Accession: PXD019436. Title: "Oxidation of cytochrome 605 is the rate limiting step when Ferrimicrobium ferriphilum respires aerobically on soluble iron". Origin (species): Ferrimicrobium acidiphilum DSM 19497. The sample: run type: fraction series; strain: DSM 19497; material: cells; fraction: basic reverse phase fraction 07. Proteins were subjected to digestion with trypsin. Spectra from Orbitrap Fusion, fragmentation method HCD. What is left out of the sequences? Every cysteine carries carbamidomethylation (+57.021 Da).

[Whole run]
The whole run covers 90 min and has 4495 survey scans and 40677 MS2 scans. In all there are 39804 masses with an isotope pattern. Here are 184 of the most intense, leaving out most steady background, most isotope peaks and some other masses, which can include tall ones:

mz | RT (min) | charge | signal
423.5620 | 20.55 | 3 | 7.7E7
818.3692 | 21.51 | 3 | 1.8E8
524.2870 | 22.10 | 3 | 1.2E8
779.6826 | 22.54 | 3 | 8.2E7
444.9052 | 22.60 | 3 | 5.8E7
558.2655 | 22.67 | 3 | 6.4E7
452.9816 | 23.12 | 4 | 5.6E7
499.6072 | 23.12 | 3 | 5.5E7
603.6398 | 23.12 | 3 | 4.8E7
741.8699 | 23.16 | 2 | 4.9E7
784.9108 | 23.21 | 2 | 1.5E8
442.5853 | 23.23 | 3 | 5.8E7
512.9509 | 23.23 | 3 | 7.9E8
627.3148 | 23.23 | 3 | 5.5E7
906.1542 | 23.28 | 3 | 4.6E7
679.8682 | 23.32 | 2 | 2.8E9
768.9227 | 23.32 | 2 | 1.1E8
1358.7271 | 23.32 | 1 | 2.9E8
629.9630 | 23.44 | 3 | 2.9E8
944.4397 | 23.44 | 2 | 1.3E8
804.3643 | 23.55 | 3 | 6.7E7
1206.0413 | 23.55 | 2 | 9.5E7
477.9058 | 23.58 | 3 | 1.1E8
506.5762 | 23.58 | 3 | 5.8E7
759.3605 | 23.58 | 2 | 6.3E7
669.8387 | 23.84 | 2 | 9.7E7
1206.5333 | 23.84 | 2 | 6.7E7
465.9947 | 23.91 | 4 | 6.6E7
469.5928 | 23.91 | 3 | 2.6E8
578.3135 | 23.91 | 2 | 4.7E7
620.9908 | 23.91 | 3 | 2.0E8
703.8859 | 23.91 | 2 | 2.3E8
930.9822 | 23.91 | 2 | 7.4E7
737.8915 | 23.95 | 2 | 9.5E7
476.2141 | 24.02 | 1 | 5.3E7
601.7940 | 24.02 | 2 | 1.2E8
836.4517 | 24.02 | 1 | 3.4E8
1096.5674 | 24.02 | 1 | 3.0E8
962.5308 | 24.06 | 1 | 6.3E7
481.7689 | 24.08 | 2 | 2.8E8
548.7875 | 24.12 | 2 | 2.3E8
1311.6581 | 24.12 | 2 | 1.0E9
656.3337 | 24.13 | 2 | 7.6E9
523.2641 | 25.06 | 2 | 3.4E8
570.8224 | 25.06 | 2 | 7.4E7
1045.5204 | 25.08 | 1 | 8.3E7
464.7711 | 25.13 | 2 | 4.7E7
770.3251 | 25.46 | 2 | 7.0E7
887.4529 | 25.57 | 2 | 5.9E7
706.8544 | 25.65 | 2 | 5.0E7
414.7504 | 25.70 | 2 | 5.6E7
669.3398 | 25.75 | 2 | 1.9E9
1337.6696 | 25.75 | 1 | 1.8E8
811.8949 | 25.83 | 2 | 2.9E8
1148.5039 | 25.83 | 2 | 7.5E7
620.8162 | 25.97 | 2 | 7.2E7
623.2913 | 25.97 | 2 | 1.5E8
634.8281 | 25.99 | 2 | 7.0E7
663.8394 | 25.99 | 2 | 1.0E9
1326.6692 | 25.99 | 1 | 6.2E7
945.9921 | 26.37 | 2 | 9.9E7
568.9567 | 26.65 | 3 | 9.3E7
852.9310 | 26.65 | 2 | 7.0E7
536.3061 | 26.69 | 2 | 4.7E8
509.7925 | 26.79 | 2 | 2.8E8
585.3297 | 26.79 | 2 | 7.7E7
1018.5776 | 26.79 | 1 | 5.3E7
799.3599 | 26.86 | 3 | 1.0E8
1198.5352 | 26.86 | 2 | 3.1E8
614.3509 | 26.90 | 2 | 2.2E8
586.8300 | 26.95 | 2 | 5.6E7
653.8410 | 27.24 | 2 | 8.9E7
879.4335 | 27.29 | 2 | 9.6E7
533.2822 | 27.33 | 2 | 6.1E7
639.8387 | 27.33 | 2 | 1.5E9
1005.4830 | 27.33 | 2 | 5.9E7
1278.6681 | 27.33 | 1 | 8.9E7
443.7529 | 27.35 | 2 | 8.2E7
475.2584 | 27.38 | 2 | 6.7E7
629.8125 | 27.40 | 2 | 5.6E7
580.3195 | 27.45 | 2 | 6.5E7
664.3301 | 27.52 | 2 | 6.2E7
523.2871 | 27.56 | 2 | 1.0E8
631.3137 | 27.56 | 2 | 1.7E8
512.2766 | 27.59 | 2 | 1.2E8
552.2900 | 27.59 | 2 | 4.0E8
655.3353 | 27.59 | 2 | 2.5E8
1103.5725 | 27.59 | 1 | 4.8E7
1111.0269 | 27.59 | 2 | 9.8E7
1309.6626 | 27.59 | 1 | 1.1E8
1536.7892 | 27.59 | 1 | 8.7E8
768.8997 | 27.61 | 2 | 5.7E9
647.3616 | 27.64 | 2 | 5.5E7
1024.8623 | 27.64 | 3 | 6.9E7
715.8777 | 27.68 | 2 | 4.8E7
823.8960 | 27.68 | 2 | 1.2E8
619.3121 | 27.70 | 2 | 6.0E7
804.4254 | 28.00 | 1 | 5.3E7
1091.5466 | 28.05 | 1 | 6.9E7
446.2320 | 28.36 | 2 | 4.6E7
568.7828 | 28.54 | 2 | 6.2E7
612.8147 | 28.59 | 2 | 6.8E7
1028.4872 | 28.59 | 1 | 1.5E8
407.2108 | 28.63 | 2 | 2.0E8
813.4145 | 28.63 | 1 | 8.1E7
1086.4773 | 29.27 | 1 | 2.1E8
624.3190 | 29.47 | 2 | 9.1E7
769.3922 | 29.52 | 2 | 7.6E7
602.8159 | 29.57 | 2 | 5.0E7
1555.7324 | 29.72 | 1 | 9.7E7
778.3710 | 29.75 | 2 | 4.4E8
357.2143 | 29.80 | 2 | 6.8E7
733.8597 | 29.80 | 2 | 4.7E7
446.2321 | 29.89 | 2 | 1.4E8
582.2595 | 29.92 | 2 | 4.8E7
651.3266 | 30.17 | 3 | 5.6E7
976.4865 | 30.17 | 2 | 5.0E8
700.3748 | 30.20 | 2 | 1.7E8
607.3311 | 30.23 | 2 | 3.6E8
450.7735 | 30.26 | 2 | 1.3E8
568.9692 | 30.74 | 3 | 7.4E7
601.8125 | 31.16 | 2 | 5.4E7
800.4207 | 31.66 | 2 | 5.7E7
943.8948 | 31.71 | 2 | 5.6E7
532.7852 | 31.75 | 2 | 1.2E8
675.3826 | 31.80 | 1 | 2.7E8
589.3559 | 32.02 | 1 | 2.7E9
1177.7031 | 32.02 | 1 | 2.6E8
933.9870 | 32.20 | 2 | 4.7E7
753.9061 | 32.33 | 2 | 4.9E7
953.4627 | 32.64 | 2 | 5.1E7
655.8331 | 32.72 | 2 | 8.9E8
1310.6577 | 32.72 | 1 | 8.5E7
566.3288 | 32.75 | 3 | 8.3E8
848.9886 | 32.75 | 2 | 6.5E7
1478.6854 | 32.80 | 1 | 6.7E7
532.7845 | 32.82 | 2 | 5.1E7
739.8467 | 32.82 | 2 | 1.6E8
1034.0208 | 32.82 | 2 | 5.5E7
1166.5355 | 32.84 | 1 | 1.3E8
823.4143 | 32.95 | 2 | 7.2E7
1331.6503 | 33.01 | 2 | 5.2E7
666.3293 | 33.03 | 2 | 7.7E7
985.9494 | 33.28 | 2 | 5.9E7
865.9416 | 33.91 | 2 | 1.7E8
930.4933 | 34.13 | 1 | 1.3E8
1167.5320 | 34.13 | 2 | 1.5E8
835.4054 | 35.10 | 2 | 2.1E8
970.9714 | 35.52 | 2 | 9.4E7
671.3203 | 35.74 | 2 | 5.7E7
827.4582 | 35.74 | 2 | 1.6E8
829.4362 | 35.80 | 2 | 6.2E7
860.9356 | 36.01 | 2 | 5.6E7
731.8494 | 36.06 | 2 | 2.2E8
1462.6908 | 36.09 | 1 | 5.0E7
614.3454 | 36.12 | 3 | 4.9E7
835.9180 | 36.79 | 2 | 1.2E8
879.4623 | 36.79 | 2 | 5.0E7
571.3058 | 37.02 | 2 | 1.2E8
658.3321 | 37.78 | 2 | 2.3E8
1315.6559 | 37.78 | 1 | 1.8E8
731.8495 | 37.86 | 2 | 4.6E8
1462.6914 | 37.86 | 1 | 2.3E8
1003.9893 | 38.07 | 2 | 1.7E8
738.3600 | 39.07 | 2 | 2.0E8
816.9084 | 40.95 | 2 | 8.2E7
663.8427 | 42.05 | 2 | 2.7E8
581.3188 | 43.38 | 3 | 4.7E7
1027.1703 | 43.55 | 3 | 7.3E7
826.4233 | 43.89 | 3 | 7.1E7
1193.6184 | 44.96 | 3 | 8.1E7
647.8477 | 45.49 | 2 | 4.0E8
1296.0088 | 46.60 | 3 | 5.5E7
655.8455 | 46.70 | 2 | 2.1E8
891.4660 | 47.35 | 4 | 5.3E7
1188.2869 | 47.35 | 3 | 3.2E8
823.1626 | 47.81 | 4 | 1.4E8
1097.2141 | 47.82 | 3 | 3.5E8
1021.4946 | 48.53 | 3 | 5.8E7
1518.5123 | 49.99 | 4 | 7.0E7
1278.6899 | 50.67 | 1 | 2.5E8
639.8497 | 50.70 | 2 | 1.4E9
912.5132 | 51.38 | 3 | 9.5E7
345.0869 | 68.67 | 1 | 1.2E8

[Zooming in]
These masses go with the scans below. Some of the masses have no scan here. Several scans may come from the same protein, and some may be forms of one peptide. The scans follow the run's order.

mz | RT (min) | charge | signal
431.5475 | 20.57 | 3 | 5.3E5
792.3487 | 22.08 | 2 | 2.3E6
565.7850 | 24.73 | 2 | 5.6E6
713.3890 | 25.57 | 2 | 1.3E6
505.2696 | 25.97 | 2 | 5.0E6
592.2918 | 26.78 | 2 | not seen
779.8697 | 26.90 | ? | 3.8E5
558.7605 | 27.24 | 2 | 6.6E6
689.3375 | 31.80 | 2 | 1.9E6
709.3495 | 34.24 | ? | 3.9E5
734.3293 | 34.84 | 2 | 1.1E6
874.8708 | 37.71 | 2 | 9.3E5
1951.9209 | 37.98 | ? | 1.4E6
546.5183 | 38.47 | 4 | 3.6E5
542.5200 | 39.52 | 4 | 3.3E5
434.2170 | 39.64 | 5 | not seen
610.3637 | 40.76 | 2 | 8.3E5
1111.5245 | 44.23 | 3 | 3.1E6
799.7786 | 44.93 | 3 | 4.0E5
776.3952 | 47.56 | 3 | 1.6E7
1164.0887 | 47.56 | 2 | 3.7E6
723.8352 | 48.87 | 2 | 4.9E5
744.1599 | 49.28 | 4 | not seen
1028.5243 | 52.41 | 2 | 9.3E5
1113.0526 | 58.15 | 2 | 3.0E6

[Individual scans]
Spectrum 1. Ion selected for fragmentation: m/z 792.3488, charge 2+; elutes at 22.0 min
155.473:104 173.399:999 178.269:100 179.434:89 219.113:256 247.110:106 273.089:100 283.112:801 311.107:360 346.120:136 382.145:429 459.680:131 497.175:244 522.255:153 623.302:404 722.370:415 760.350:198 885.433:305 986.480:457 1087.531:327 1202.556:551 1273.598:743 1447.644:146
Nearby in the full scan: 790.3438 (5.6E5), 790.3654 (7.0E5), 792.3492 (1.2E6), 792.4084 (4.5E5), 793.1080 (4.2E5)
Putative peptide: M(ox)YADTTYVTNSSSK (99%)
Protein: N,N-dimethylformamidase beta subunit-like C-terminal domain-containing protein (FEAC_25180, A0A0D8FRJ6)
Assigned peaks:
283.112 → a2
1273.598 → y12
1202.556 → y11
986.480 → y9
382.145 → b3
722.370 → y7
623.302 → y6
311.107 → b2
1087.531 → y10
885.433 → y8
497.175 → b4
760.350 → prec-CH4SO++
522.255 → y5
247.110 → b2-CH4SO

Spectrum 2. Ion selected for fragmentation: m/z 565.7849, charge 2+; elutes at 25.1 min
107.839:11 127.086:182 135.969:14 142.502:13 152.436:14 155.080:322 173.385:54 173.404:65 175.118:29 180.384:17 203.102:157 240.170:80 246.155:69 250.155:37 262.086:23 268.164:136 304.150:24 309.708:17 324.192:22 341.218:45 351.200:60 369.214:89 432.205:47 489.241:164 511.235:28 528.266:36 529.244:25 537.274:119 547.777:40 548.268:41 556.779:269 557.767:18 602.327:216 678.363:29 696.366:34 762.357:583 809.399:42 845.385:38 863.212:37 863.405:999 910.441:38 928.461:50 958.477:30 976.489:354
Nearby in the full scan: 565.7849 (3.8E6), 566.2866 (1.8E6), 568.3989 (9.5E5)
Putative peptide: GPLTCLNEAR (99%)
Protein: Acyl-CoA dehydrogenase (mmgC4, A0A0D8FS98)
Assigned peaks:
863.405 → y7
762.357 → y6
976.489 → y8
155.080 → b2
556.779 → prec-H2O++
602.327 → y5
127.086 → a2
489.241 → y4
268.164 → b3
537.274 → y9++
369.214 → b4
240.170 → a3
246.155 → y2
351.200 → b4-H2O
432.205 → y7++
341.218 → a4
845.385 → y7-H2O
250.155 → b3-H2O
528.266 → y9-H2O++
958.477 → y8-H2O
175.118 → y1
511.235 → b5-H2O
529.244 → b5
262.086 → internal TC

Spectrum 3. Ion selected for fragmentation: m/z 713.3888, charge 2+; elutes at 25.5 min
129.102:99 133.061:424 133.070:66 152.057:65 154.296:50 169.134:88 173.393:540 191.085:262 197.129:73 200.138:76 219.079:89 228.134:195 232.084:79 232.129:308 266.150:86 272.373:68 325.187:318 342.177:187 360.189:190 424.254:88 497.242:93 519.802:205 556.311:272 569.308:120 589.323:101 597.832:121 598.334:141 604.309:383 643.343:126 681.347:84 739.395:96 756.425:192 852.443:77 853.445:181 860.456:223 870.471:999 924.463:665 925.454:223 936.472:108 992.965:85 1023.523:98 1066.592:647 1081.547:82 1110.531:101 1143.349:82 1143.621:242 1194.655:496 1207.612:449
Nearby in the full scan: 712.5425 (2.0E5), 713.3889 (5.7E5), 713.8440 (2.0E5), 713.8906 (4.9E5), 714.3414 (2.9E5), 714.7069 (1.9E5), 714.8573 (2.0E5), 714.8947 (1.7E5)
Putative peptide: LKDQGTLNPVQVN (99%)
Protein: Acyl-CoA dehydrogenase (mmgC4, A0A0D8FS98)
Assigned peaks:
870.471 → b8
1066.592 → b10
1194.655 → b11
133.061 → y1
325.187 → internal LNP
232.129 → y2
556.311 → y5
228.134 → internal LN
756.425 → b7
360.189 → y3
342.177 → y3-H2O
853.445 → b8-NH3
598.334 → b11++ 13C
643.343 → b6
597.832 → b11++
589.323 → b11-NH3++
739.395 → b7-NH3
424.254 → internal LNPV
169.134 → internal PV-CO
200.138 → internal LN-CO
197.129 → internal PV

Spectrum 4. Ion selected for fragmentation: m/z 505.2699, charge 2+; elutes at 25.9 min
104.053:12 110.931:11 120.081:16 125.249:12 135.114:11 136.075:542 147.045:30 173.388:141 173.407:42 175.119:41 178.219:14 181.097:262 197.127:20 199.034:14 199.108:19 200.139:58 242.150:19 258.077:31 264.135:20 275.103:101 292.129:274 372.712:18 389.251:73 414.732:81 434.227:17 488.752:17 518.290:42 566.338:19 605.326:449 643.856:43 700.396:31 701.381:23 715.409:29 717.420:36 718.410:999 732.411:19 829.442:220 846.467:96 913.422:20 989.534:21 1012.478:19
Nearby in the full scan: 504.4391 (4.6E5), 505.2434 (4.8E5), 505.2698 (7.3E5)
Putative peptide: YQTELSLR (65%)
Assigned peaks:
718.410 → y6
136.075 → Imm-Y
292.129 → b2
829.442 → y7-NH3
275.103 → b2-NH3
846.467 → y7
414.732 → y7-H2O++
175.119 → y1
700.396 → y6-H2O
701.381 → y6-NH3
264.135 → a2

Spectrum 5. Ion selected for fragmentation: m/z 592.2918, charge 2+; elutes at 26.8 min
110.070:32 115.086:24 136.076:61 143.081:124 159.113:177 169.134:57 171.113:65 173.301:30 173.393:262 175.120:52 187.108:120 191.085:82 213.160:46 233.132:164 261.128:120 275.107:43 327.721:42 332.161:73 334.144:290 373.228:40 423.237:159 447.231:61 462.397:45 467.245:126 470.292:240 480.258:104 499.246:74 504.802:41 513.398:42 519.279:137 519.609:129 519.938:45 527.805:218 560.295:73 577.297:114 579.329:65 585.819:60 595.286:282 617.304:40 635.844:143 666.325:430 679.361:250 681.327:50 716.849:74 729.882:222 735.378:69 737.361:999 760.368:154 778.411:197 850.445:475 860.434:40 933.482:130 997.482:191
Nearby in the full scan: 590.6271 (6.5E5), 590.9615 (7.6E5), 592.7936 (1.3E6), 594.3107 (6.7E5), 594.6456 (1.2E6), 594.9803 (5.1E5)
Putative peptide: SVM(ox)IAAGDTFR (99%)
Protein: Signal recognition particle receptor FtsY (ftsY, A0A0D8FW63)
Assigned peaks:
737.361 → y7
850.445 → y8
666.325 → y6
334.144 → b3
595.286 → y5
997.482 → y9
159.113 → a2
233.132 → internal M(ox)I-CO
423.237 → y3
933.482 → y9-CH4SO
467.245 → y9-CH4SO++
143.081 → internal AA
187.108 → b2
261.128 → internal M(ox)I
499.246 → y9++
560.295 → prec-CH4SO++
447.231 → b4
175.120 → y1
115.086 → internal AA-CO

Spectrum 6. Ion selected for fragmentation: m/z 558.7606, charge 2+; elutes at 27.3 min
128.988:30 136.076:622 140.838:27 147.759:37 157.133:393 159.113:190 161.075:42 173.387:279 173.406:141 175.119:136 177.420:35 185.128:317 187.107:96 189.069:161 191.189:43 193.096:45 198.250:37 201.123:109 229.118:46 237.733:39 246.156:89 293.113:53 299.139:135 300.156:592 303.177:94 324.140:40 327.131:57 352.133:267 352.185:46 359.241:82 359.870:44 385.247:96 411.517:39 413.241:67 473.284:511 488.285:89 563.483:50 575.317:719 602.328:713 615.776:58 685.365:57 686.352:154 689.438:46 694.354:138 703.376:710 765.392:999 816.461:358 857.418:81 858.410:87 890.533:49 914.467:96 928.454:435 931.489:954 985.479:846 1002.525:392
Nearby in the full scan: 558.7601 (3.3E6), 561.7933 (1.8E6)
Putative peptide: MGYYQ(deam)GLGAR (99%)
Protein: N,N-dimethylformamidase beta subunit-like C-terminal domain-containing protein (FEAC_25180, A0A0D8FRJ6)
Assigned peaks:
765.392 → y7
985.479 → y9
602.328 → y6
136.076 → Imm-Y
300.156 → internal Q(deam)GL
473.284 → y5
928.454 → y8
352.133 → b3
189.069 → b2
175.119 → y1
303.177 → y3
246.156 → y2
293.113 → internal YQ(deam)
161.075 → a2
324.140 → a3

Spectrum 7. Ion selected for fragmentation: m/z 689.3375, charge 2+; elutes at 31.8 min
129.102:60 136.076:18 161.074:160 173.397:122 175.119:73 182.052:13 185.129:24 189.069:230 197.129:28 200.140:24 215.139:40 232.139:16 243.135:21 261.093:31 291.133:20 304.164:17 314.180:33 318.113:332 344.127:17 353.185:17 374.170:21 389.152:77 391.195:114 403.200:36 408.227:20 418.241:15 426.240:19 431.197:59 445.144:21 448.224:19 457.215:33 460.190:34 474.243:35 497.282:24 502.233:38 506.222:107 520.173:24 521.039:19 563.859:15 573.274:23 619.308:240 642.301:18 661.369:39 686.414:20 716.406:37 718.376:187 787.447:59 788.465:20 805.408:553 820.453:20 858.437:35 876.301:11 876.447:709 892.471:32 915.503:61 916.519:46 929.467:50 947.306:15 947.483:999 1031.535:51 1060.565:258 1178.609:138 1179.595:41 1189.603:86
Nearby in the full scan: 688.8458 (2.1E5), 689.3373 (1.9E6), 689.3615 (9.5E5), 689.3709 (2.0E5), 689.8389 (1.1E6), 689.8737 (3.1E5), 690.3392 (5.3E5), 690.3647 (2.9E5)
Putative peptide: GMEIAASVIDSER (99%)
Protein: Ornithine carbamoyltransferase (argF, A0A0D8FQV4)
Assigned peaks:
947.483 → y9
876.447 → y8
805.408 → y7
318.113 → b3
1060.565 → y10
619.308 → y5
189.069 → b2
718.376 → y6
161.074 → a2
391.195 → y3
506.222 → y4
1189.603 → y11
175.119 → y1
431.197 → b4
929.467 → y9-H2O
215.139 → internal EI-CO
502.233 → b5
403.200 → a4
474.243 → y9++
858.437 → y8-H2O
261.093 → internal ME
185.129 → internal IA
573.274 → b6
374.170 → y3-NH3
243.135 → internal EI
642.301 → b7-H2O
304.164 → y2

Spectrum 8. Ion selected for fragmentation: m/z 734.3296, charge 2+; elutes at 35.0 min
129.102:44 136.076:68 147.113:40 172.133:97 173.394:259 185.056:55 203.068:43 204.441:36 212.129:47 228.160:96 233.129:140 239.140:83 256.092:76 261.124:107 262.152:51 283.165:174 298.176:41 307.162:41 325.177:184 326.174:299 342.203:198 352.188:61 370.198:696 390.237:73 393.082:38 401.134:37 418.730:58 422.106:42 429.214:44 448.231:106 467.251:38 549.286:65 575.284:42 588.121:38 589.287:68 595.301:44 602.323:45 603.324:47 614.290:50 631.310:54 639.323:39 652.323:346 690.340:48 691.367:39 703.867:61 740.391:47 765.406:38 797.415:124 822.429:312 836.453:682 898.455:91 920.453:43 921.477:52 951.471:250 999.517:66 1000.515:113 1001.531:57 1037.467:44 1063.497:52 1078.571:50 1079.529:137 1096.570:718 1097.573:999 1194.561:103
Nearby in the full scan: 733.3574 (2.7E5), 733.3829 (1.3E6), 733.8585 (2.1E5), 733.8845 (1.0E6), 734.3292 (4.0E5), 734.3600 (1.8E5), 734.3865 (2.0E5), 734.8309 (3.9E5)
Putative peptide: DSADQEGIGFWSR (99%)
Protein: Major facilitator superfamily protein (FEAC_01980, A0A0D8FYG2)
Assigned peaks:
652.323 → y5
822.429 → y7
951.471 → y8
1079.529 → y9
448.231 → y3
1194.561 → y10
256.092 → b3-H2O
185.056 → b2-H2O
262.152 → y2
595.301 → y4
203.068 → b2
765.406 → y6

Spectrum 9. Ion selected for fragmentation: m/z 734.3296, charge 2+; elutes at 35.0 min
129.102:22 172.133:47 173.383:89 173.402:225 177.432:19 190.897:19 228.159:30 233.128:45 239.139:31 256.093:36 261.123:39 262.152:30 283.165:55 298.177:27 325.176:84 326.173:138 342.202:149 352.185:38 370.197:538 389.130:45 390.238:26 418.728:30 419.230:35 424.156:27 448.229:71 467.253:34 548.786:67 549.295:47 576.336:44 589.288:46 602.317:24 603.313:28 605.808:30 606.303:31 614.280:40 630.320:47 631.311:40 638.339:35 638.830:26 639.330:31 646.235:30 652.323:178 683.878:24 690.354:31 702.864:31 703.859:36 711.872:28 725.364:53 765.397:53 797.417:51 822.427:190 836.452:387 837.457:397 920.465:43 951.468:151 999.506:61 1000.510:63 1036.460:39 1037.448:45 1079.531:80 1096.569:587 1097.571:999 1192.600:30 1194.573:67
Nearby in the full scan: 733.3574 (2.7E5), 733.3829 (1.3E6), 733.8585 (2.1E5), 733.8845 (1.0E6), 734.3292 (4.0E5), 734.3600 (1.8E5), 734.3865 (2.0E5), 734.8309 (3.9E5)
Same precursor as scan 8 and at about the same time. Shared peaks include scan 8's y2, y3, y5, y6, y7, y8, y9 and y10.
Putative peptide: DSADQEGIGFWSR (99%)
Protein: Major facilitator superfamily protein (FEAC_01980, A0A0D8FYG2)
Assigned peaks:
822.427 → y7
652.323 → y5
951.468 → y8
1079.531 → y9
448.229 → y3
1194.573 → y10
765.397 → y6
389.130 → b4
256.093 → b3-H2O
646.235 → b6
262.152 → y2

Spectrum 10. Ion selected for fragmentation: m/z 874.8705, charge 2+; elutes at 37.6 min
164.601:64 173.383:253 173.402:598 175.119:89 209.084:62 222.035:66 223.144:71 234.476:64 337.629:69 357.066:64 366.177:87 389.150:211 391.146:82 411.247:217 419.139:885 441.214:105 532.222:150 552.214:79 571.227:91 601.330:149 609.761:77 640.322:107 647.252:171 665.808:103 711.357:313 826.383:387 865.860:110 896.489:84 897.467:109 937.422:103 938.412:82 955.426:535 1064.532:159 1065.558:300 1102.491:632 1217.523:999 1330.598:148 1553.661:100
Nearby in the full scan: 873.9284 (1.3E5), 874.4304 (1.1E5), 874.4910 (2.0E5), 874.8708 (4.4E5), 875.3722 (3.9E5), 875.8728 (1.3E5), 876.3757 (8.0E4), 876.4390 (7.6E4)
Putative peptide: (pyro)-QFCIDFEDANDHVR (99%)
Protein: Uncharacterized protein (FEAC_07690, A0A0D8FVN7)
Assigned peaks:
1217.523 → y10
419.139 → b3
1102.491 → y9
955.426 → y8
826.383 → y7
711.357 → y6
411.247 → y3
389.150 → internal CID
647.252 → b5
532.222 → b4
1330.598 → y11
865.860 → prec-H2O++
640.322 → y5
937.422 → y8-H2O
665.808 → y11++
175.119 → y1
938.412 → y8-NH3
391.146 → a3

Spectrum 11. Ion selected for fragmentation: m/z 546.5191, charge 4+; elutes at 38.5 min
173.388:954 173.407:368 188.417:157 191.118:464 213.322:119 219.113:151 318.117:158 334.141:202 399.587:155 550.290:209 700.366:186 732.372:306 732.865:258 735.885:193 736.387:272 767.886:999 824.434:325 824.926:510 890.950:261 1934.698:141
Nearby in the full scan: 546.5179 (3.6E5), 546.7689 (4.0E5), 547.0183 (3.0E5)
Putative peptide: AFDAMLAGLAEHLAFHHGM(ox)K (90%)
Protein: Uncharacterized protein (FEAC_07690, A0A0D8FVN7)
Assigned peaks:
767.886 → y14++
191.118 → a2
824.434 → y15++
732.372 → y13++
736.387 → y14-CH4SO++ 13C
334.141 → b3
735.885 → y14-CH4SO++
700.366 → y13-CH4SO++
219.113 → b2

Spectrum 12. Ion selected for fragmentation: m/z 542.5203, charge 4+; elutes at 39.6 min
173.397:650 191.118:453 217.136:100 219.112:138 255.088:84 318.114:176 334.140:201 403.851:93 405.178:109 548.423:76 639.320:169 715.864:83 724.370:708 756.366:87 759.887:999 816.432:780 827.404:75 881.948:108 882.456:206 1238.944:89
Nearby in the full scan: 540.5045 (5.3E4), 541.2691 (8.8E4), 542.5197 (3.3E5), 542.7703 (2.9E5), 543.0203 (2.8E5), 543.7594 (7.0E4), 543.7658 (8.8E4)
Compared with scan 11, this peptide measures about 16.00 Da lighter. Shared peaks include that scan's b2 and b3. Shifted by that mass, divided by the ion's charge: that scan's y13++ to 724.370, y14++ to 759.887, y15++ to 816.432.
Putative peptide: AFDAMLAGLAEHLAFHHGMK (90%)
Protein: Uncharacterized protein (FEAC_07690, A0A0D8FVN7)
Assigned peaks:
759.887 → y14++
816.432 → y15++
724.370 → y13++
191.118 → a2
882.456 → y16++ 13C
334.140 → b3
318.114 → internal DAM
639.320 → y11++
219.112 → b2
405.178 → b4
881.948 → y16++
756.366 → y6
715.864 → y13-NH3++
827.404 → y7

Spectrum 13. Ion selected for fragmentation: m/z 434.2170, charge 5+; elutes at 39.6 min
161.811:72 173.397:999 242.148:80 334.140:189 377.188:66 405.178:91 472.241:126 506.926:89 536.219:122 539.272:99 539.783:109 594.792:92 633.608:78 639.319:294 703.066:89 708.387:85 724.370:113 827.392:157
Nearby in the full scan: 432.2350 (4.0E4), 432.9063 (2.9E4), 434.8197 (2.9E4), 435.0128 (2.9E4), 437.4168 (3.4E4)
The same neutral mass as scan 12, in a different charge state and at about the same time. The peaks in common include scan 12's b3, b4, y7, y11++ and y13++.
Putative peptide: AFDAMLAGLAEHLAFHHGMK (90%)
Protein: Uncharacterized protein (FEAC_07690, A0A0D8FVN7)
Assigned peaks:
639.319 → y11++
334.140 → b3
827.392 → y7
472.241 → y4
536.219 → b5
724.370 → y13++
539.272 → y9++
594.792 → y10-H2O++
405.178 → b4
506.926 → y14+++

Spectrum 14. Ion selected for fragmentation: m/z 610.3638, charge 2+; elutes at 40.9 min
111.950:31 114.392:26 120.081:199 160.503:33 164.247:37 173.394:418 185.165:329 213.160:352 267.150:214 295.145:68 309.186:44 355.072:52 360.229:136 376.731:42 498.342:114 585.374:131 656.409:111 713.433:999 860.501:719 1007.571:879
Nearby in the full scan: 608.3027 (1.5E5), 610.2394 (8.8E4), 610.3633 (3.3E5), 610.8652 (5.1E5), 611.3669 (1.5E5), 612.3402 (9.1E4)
Putative peptide: LVFFGASPILR (99%)
Protein: N,N-dimethylformamidase beta subunit-like C-terminal domain-containing protein (FEAC_25180, A0A0D8FRJ6)
Assigned peaks:
713.433 → y7
1007.571 → y9
860.501 → y8
213.160 → b2
185.165 → a2
267.150 → internal FF-CO
120.081 → Imm-F
360.229 → b3
585.374 → y5
498.342 → y4
656.409 → y6
295.145 → internal FF

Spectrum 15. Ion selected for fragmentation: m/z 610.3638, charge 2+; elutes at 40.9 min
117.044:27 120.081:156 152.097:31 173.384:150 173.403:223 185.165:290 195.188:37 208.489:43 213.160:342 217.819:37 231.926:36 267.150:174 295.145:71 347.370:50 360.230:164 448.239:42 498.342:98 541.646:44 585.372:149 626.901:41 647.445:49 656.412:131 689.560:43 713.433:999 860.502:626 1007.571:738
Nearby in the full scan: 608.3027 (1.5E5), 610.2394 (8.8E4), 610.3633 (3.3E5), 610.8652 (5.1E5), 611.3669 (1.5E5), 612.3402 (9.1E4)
The same precursor as scan 14 and at about the same time. Shared peaks include scan 14's b2, b3, y4, y5, y6, y7, y8 and y9.
Putative peptide: LVFFGASPILR (99%)
Protein: N,N-dimethylformamidase beta subunit-like C-terminal domain-containing protein (FEAC_25180, A0A0D8FRJ6)
Assigned peaks:
713.433 → y7
1007.571 → y9
860.502 → y8
213.160 → b2
185.165 → a2
267.150 → internal FF-CO
360.230 → b3
120.081 → Imm-F
585.372 → y5
656.412 → y6
498.342 → y4
295.145 → internal FF

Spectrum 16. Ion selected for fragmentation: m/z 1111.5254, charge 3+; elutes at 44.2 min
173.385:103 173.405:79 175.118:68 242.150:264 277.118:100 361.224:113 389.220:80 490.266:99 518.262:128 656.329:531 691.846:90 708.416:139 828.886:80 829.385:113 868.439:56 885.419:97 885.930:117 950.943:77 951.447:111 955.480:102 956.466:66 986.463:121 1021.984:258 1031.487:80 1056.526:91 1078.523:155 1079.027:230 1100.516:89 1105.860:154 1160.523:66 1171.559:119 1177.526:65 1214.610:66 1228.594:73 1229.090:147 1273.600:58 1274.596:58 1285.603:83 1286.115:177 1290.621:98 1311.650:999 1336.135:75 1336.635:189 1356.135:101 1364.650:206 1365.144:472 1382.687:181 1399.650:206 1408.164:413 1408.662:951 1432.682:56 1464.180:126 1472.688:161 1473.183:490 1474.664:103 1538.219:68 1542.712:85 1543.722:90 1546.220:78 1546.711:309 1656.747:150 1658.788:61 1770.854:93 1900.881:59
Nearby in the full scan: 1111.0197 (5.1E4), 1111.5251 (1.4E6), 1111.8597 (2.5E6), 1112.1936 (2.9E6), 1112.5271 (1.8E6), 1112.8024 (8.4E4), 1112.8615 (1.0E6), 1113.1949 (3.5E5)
Putative peptide: AGIFESGTNNWIAAMLNCAPGTTSCPSHLVR (99%)
Protein: N,N-dimethylformamidase beta subunit-like C-terminal domain-containing protein (FEAC_25180, A0A0D8FRJ6)
Assigned peaks:
1311.650 → y12
1408.662 → y26++ 13C
656.329 → y12++
1473.183 → y27++ 13C
1365.144 → y25++ 13C
1408.164 → y26++
1546.711 → b15-NH3
242.150 → b3
1021.984 → y19++
1079.027 → y20++ 13C
1399.650 → y26-NH3++
1364.650 → y25++
1336.635 → y24++ 13C
1382.687 → y13
1286.115 → y23++ 13C
1472.688 → y27++
1078.523 → y20++
1105.860 → prec-NH3+++
1656.747 → y15
1229.090 → y22++ 13C
708.416 → y6
518.262 → b5
1464.180 → y27-NH3++
986.463 → y18++
1171.559 → y21++
361.224 → a4
829.385 → y15++ 13C
951.447 → y17++ 13C
955.480 → y8
1356.135 → y25-NH3++
277.118 → internal FE
490.266 → a5
1290.621 → b12
885.419 → y16++
1056.526 → y9
691.846 → y13++
1543.722 → y14 13C
1542.712 → y14
1285.603 → y23++
828.886 → y15++
389.220 → b4
1546.220 → y28++
950.943 → y17++
1336.135 → y24++
1228.594 → y22++
175.118 → y1
1160.523 → b11-NH3
1214.610 → y11
1177.526 → b11
1658.788 → b16-H2O
1900.881 → y17
1274.596 → b12-NH3 13C
1273.600 → b12-NH3
868.439 → y7
1432.682 → b14

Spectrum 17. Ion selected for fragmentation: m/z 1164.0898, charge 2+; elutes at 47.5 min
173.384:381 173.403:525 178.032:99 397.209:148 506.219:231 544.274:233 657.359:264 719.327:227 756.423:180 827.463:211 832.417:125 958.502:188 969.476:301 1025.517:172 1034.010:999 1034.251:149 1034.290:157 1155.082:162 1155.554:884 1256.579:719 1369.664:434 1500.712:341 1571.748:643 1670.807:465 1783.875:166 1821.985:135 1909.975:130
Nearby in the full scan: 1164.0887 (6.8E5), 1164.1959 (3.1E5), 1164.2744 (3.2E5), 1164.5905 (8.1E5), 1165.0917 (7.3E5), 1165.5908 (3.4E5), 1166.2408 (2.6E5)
Putative peptide: FLPDAIVAMLTGEHINVSEDR (99%)
Protein: Glucose-6-phosphate isomerase (pgi, A0A0D8FXW8)
Assigned peaks:
1034.010 → y19++
1155.554 → y10
1256.579 → y11
1571.748 → y14
1670.807 → y15
1369.664 → y12
1500.712 → y13
969.476 → y8
657.359 → b6
544.274 → b5
506.219 → y4
719.327 → y6
827.463 → b8
958.502 → b9
756.423 → b7
1783.875 → y16
1155.082 → prec-H2O++
397.209 → internal LPDA
1821.985 → b17
832.417 → y7

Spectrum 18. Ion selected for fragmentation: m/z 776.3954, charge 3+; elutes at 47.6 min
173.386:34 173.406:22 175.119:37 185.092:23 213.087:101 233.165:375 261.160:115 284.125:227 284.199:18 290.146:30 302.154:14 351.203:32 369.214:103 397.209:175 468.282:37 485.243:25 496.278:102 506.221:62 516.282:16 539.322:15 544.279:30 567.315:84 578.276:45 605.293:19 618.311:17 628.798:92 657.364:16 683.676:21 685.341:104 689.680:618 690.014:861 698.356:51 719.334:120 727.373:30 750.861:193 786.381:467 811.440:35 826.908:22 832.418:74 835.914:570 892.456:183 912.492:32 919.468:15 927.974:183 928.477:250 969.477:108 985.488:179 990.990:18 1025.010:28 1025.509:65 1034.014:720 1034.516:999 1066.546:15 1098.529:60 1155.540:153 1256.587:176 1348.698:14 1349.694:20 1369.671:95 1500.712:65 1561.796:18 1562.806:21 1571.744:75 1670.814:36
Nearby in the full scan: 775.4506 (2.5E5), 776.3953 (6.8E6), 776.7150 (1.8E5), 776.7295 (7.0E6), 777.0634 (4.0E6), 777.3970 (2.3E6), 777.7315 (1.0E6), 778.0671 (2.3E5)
The same neutral mass as scan 17, at another charge and at about the same time. Shared peaks include that scan's y8, y10, y11, y12, y13, y14, y15 and y19++.
Putative peptide: FLPDAIVAMLTGEHINVSEDR (99%)
Protein: Glucose-6-phosphate isomerase (pgi, A0A0D8FXW8)
Assigned peaks:
1034.516 → y19++ 13C
690.014 → y19+++ 13C
1034.014 → y19++
689.680 → y19+++
835.914 → y15++
786.381 → y14++
233.165 → a2
928.477 → y17++ 13C
284.125 → internal PDA
750.861 → y13++
927.974 → y17++
892.456 → y16++
985.488 → y18++
1256.587 → y11
397.209 → internal LPDA
1155.540 → y10
719.334 → y6
261.160 → b2
969.477 → y8
685.341 → y12++
496.278 → internal PDAIV
213.087 → internal PD
1369.671 → y12
628.798 → y11++
567.315 → internal PDAIVA
1571.744 → y14
832.418 → y7
1500.712 → y13
1025.509 → y19-NH3++
506.221 → y4
1098.529 → y9
578.276 → y10++
175.119 → y1
1670.814 → y15
727.373 → y20+++
544.279 → b5
290.146 → y2
1025.010 → y19-H2O++
485.243 → y8++
185.092 → internal PD-CO
826.908 → y15-H2O++
605.293 → y5
284.199 → internal AIV
516.282 → a5
657.364 → b6
919.468 → y17-NH3++
302.154 → internal VAM

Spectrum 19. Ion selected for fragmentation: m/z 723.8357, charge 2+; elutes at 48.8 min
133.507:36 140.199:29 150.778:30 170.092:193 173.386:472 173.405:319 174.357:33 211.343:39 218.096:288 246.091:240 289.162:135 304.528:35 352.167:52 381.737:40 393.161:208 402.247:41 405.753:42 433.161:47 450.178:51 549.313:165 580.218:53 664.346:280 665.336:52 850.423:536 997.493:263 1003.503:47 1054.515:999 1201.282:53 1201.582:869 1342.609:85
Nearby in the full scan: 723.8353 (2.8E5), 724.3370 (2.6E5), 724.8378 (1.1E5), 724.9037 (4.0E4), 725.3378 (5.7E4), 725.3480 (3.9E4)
Putative peptide: NMFGFWDFIGGR (99%)
Protein: Glucose-6-phosphate isomerase (pgi, A0A0D8FXW8)
Assigned peaks:
1054.515 → y9
1201.582 → y10
850.423 → y7
218.096 → a2
664.346 → y6
997.493 → y8
246.091 → b2
393.161 → b3
549.313 → y5
289.162 → y3
580.218 → b5-NH3
352.167 → internal FGF
450.178 → b4
433.161 → b4-NH3
402.247 → y4

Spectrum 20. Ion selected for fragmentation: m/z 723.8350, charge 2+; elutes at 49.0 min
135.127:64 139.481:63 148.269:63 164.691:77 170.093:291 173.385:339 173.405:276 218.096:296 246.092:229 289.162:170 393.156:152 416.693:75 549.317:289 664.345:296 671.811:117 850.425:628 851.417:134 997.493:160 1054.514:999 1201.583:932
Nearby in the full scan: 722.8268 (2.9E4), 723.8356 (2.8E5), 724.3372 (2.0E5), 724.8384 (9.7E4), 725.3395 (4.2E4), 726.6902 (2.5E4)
Same precursor as scan 19 and at about the same time. Recurring here: that scan's b3, y3, y5, y6, y7, y8, y9 and y10.
Putative peptide: NMFGFWDFIGGR (99%)
Protein: Glucose-6-phosphate isomerase (pgi, A0A0D8FXW8)
Assigned peaks:
1054.514 → y9
1201.583 → y10
850.425 → y7
218.096 → a2
664.345 → y6
549.317 → y5
246.092 → b2
289.162 → y3
997.493 → y8
393.156 → b3

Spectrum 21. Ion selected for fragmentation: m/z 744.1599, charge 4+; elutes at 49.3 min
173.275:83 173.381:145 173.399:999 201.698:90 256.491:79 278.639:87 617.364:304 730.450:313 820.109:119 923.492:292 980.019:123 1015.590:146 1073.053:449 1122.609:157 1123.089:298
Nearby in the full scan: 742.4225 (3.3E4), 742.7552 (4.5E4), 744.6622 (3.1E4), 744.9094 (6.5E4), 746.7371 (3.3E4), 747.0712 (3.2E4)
Putative peptide: RPLVNLLTDW(diox)AHPTQAIADVITIVER (30%)
Protein: Ornithine carbamoyltransferase (argF, A0A0D8FQV4), if the peptide is right
Assigned peaks:
1073.053 → b19++
730.450 → y6
617.364 → y5
923.492 → b16++
1122.609 → b20++
1015.590 → y9
980.019 → b17++
820.109 → b22+++

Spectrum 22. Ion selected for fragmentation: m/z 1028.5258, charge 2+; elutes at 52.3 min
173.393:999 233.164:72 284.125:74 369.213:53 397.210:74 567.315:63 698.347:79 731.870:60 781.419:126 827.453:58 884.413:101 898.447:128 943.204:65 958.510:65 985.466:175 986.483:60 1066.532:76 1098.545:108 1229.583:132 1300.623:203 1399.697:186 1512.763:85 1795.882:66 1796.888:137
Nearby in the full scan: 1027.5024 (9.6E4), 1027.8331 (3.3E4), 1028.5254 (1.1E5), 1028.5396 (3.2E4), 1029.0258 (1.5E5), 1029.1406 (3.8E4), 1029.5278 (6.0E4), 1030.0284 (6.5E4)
Compared with scan 18, the neutral mass is about 271.13 Da lighter. Shifted by that mass: that scan's y8 to 698.347 (y6 here), y10 to 884.413 (y8 here), y11 to 985.466 (y9 here), y12 to 1098.545 (y10 here), y13 to 1229.583 (y11 here).
Putative peptide: FLPDAIVAMLTGEHINVSE (99%)
Protein: Glucose-6-phosphate isomerase (pgi, A0A0D8FXW8)
Assigned peaks:
1300.623 → y12
1399.697 → y13
985.466 → y9
1796.888 → y17 13C
1229.583 → y11
898.447 → y17++
1098.545 → y10
884.413 → y8
1512.763 → y14
698.347 → y6
284.125 → internal PDA
397.210 → internal LPDA
233.164 → a2
1795.882 → y17
958.510 → b9
567.315 → internal PDAIVA

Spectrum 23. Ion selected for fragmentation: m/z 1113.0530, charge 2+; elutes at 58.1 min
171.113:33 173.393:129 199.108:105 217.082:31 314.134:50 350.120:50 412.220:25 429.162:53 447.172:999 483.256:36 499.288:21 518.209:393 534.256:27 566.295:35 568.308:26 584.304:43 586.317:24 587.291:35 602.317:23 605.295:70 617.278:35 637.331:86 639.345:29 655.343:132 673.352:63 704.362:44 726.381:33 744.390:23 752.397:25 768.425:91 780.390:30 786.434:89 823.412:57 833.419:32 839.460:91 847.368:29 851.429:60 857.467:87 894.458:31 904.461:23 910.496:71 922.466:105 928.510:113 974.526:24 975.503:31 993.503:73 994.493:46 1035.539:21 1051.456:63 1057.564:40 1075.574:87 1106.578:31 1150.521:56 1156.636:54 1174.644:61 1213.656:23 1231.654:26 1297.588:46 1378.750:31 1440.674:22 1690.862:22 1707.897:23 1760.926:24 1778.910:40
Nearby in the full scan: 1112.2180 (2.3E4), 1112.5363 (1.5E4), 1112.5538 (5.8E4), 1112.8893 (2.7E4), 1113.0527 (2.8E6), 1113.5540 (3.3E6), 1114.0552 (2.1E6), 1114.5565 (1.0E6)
Putative peptide: no peptide assigned

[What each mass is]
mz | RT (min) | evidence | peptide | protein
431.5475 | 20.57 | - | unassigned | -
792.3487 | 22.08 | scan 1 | M(ox)YADTTYVTNSSSK | N,N-dimethylformamidase beta subunit-like C-terminal domain-containing protein (A0A0D8FRJ6)
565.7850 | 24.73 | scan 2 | GPLTCLNEAR | mmgC4
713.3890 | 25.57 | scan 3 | LKDQGTLNPVQVN | mmgC4
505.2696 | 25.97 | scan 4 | YQTELSLR (uncertain) | -
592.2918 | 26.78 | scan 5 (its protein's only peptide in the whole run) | SVM(ox)IAAGDTFR | ftsY (rests on one peptide)
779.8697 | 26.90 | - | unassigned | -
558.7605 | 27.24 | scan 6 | MGYYQ(deam)GLGAR | N,N-dimethylformamidase beta subunit-like C-terminal domain-containing protein (A0A0D8FRJ6)
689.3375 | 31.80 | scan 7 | GMEIAASVIDSER | argF
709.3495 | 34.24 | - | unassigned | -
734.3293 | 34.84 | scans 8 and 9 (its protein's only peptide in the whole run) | DSADQEGIGFWSR | Major facilitator superfamily protein (A0A0D8FYG2) (rests on one peptide)
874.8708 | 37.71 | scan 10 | (pyro)-QFCIDFEDANDHVR | Uncharacterized protein (A0A0D8FVN7)
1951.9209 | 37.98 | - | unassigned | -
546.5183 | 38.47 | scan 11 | AFDAMLAGLAEHLAFHHGM(ox)K | Uncharacterized protein (A0A0D8FVN7)
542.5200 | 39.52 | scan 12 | AFDAMLAGLAEHLAFHHGMK | Uncharacterized protein (A0A0D8FVN7)
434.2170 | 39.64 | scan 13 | AFDAMLAGLAEHLAFHHGMK | Uncharacterized protein (A0A0D8FVN7)
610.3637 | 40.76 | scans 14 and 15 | LVFFGASPILR | N,N-dimethylformamidase beta subunit-like C-terminal domain-containing protein (A0A0D8FRJ6)
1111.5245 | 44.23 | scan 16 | AGIFESGTNNWIAAMLNCAPGTTSCPSHLVR | N,N-dimethylformamidase beta subunit-like C-terminal domain-containing protein (A0A0D8FRJ6)
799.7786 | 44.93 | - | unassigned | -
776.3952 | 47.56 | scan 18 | FLPDAIVAMLTGEHINVSEDR | pgi
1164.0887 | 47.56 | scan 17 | FLPDAIVAMLTGEHINVSEDR | pgi
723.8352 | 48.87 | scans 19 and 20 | NMFGFWDFIGGR | pgi
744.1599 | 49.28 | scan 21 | RPLVNLLTDW(diox)AHPTQAIADVITIVER (only a guess) | argF, if the peptide is right
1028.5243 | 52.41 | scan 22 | FLPDAIVAMLTGEHINVSE | pgi
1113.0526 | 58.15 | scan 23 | unassigned | -

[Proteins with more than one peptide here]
- Scans 1, 6, 14, 15 and 16: 4 peptides of N,N-dimethylformamidase beta subunit-like C-terminal domain-containing protein (FEAC_25180, A0A0D8FRJ6). These scans cover residues 130-139, 332-342 and 468-512 of its 542 residues.
- Scans 2 and 3: 2 peptides of Acyl-CoA dehydrogenase (mmgC4, A0A0D8FS98). These scans cover residues 241-250 and 312-324 of its 391 residues.
- Scans 10, 11, 12 and 13: 2 peptides of Uncharacterized protein (FEAC_07690, A0A0D8FVN7). These scans cover residues 37-50 and 65-84 of its 136 residues.
- Scans 17, 18, 19, 20 and 22: 3 peptides of Glucose-6-phosphate isomerase (pgi, A0A0D8FXW8). These scans cover residues 77-97 and 264-275 of its 551 residues.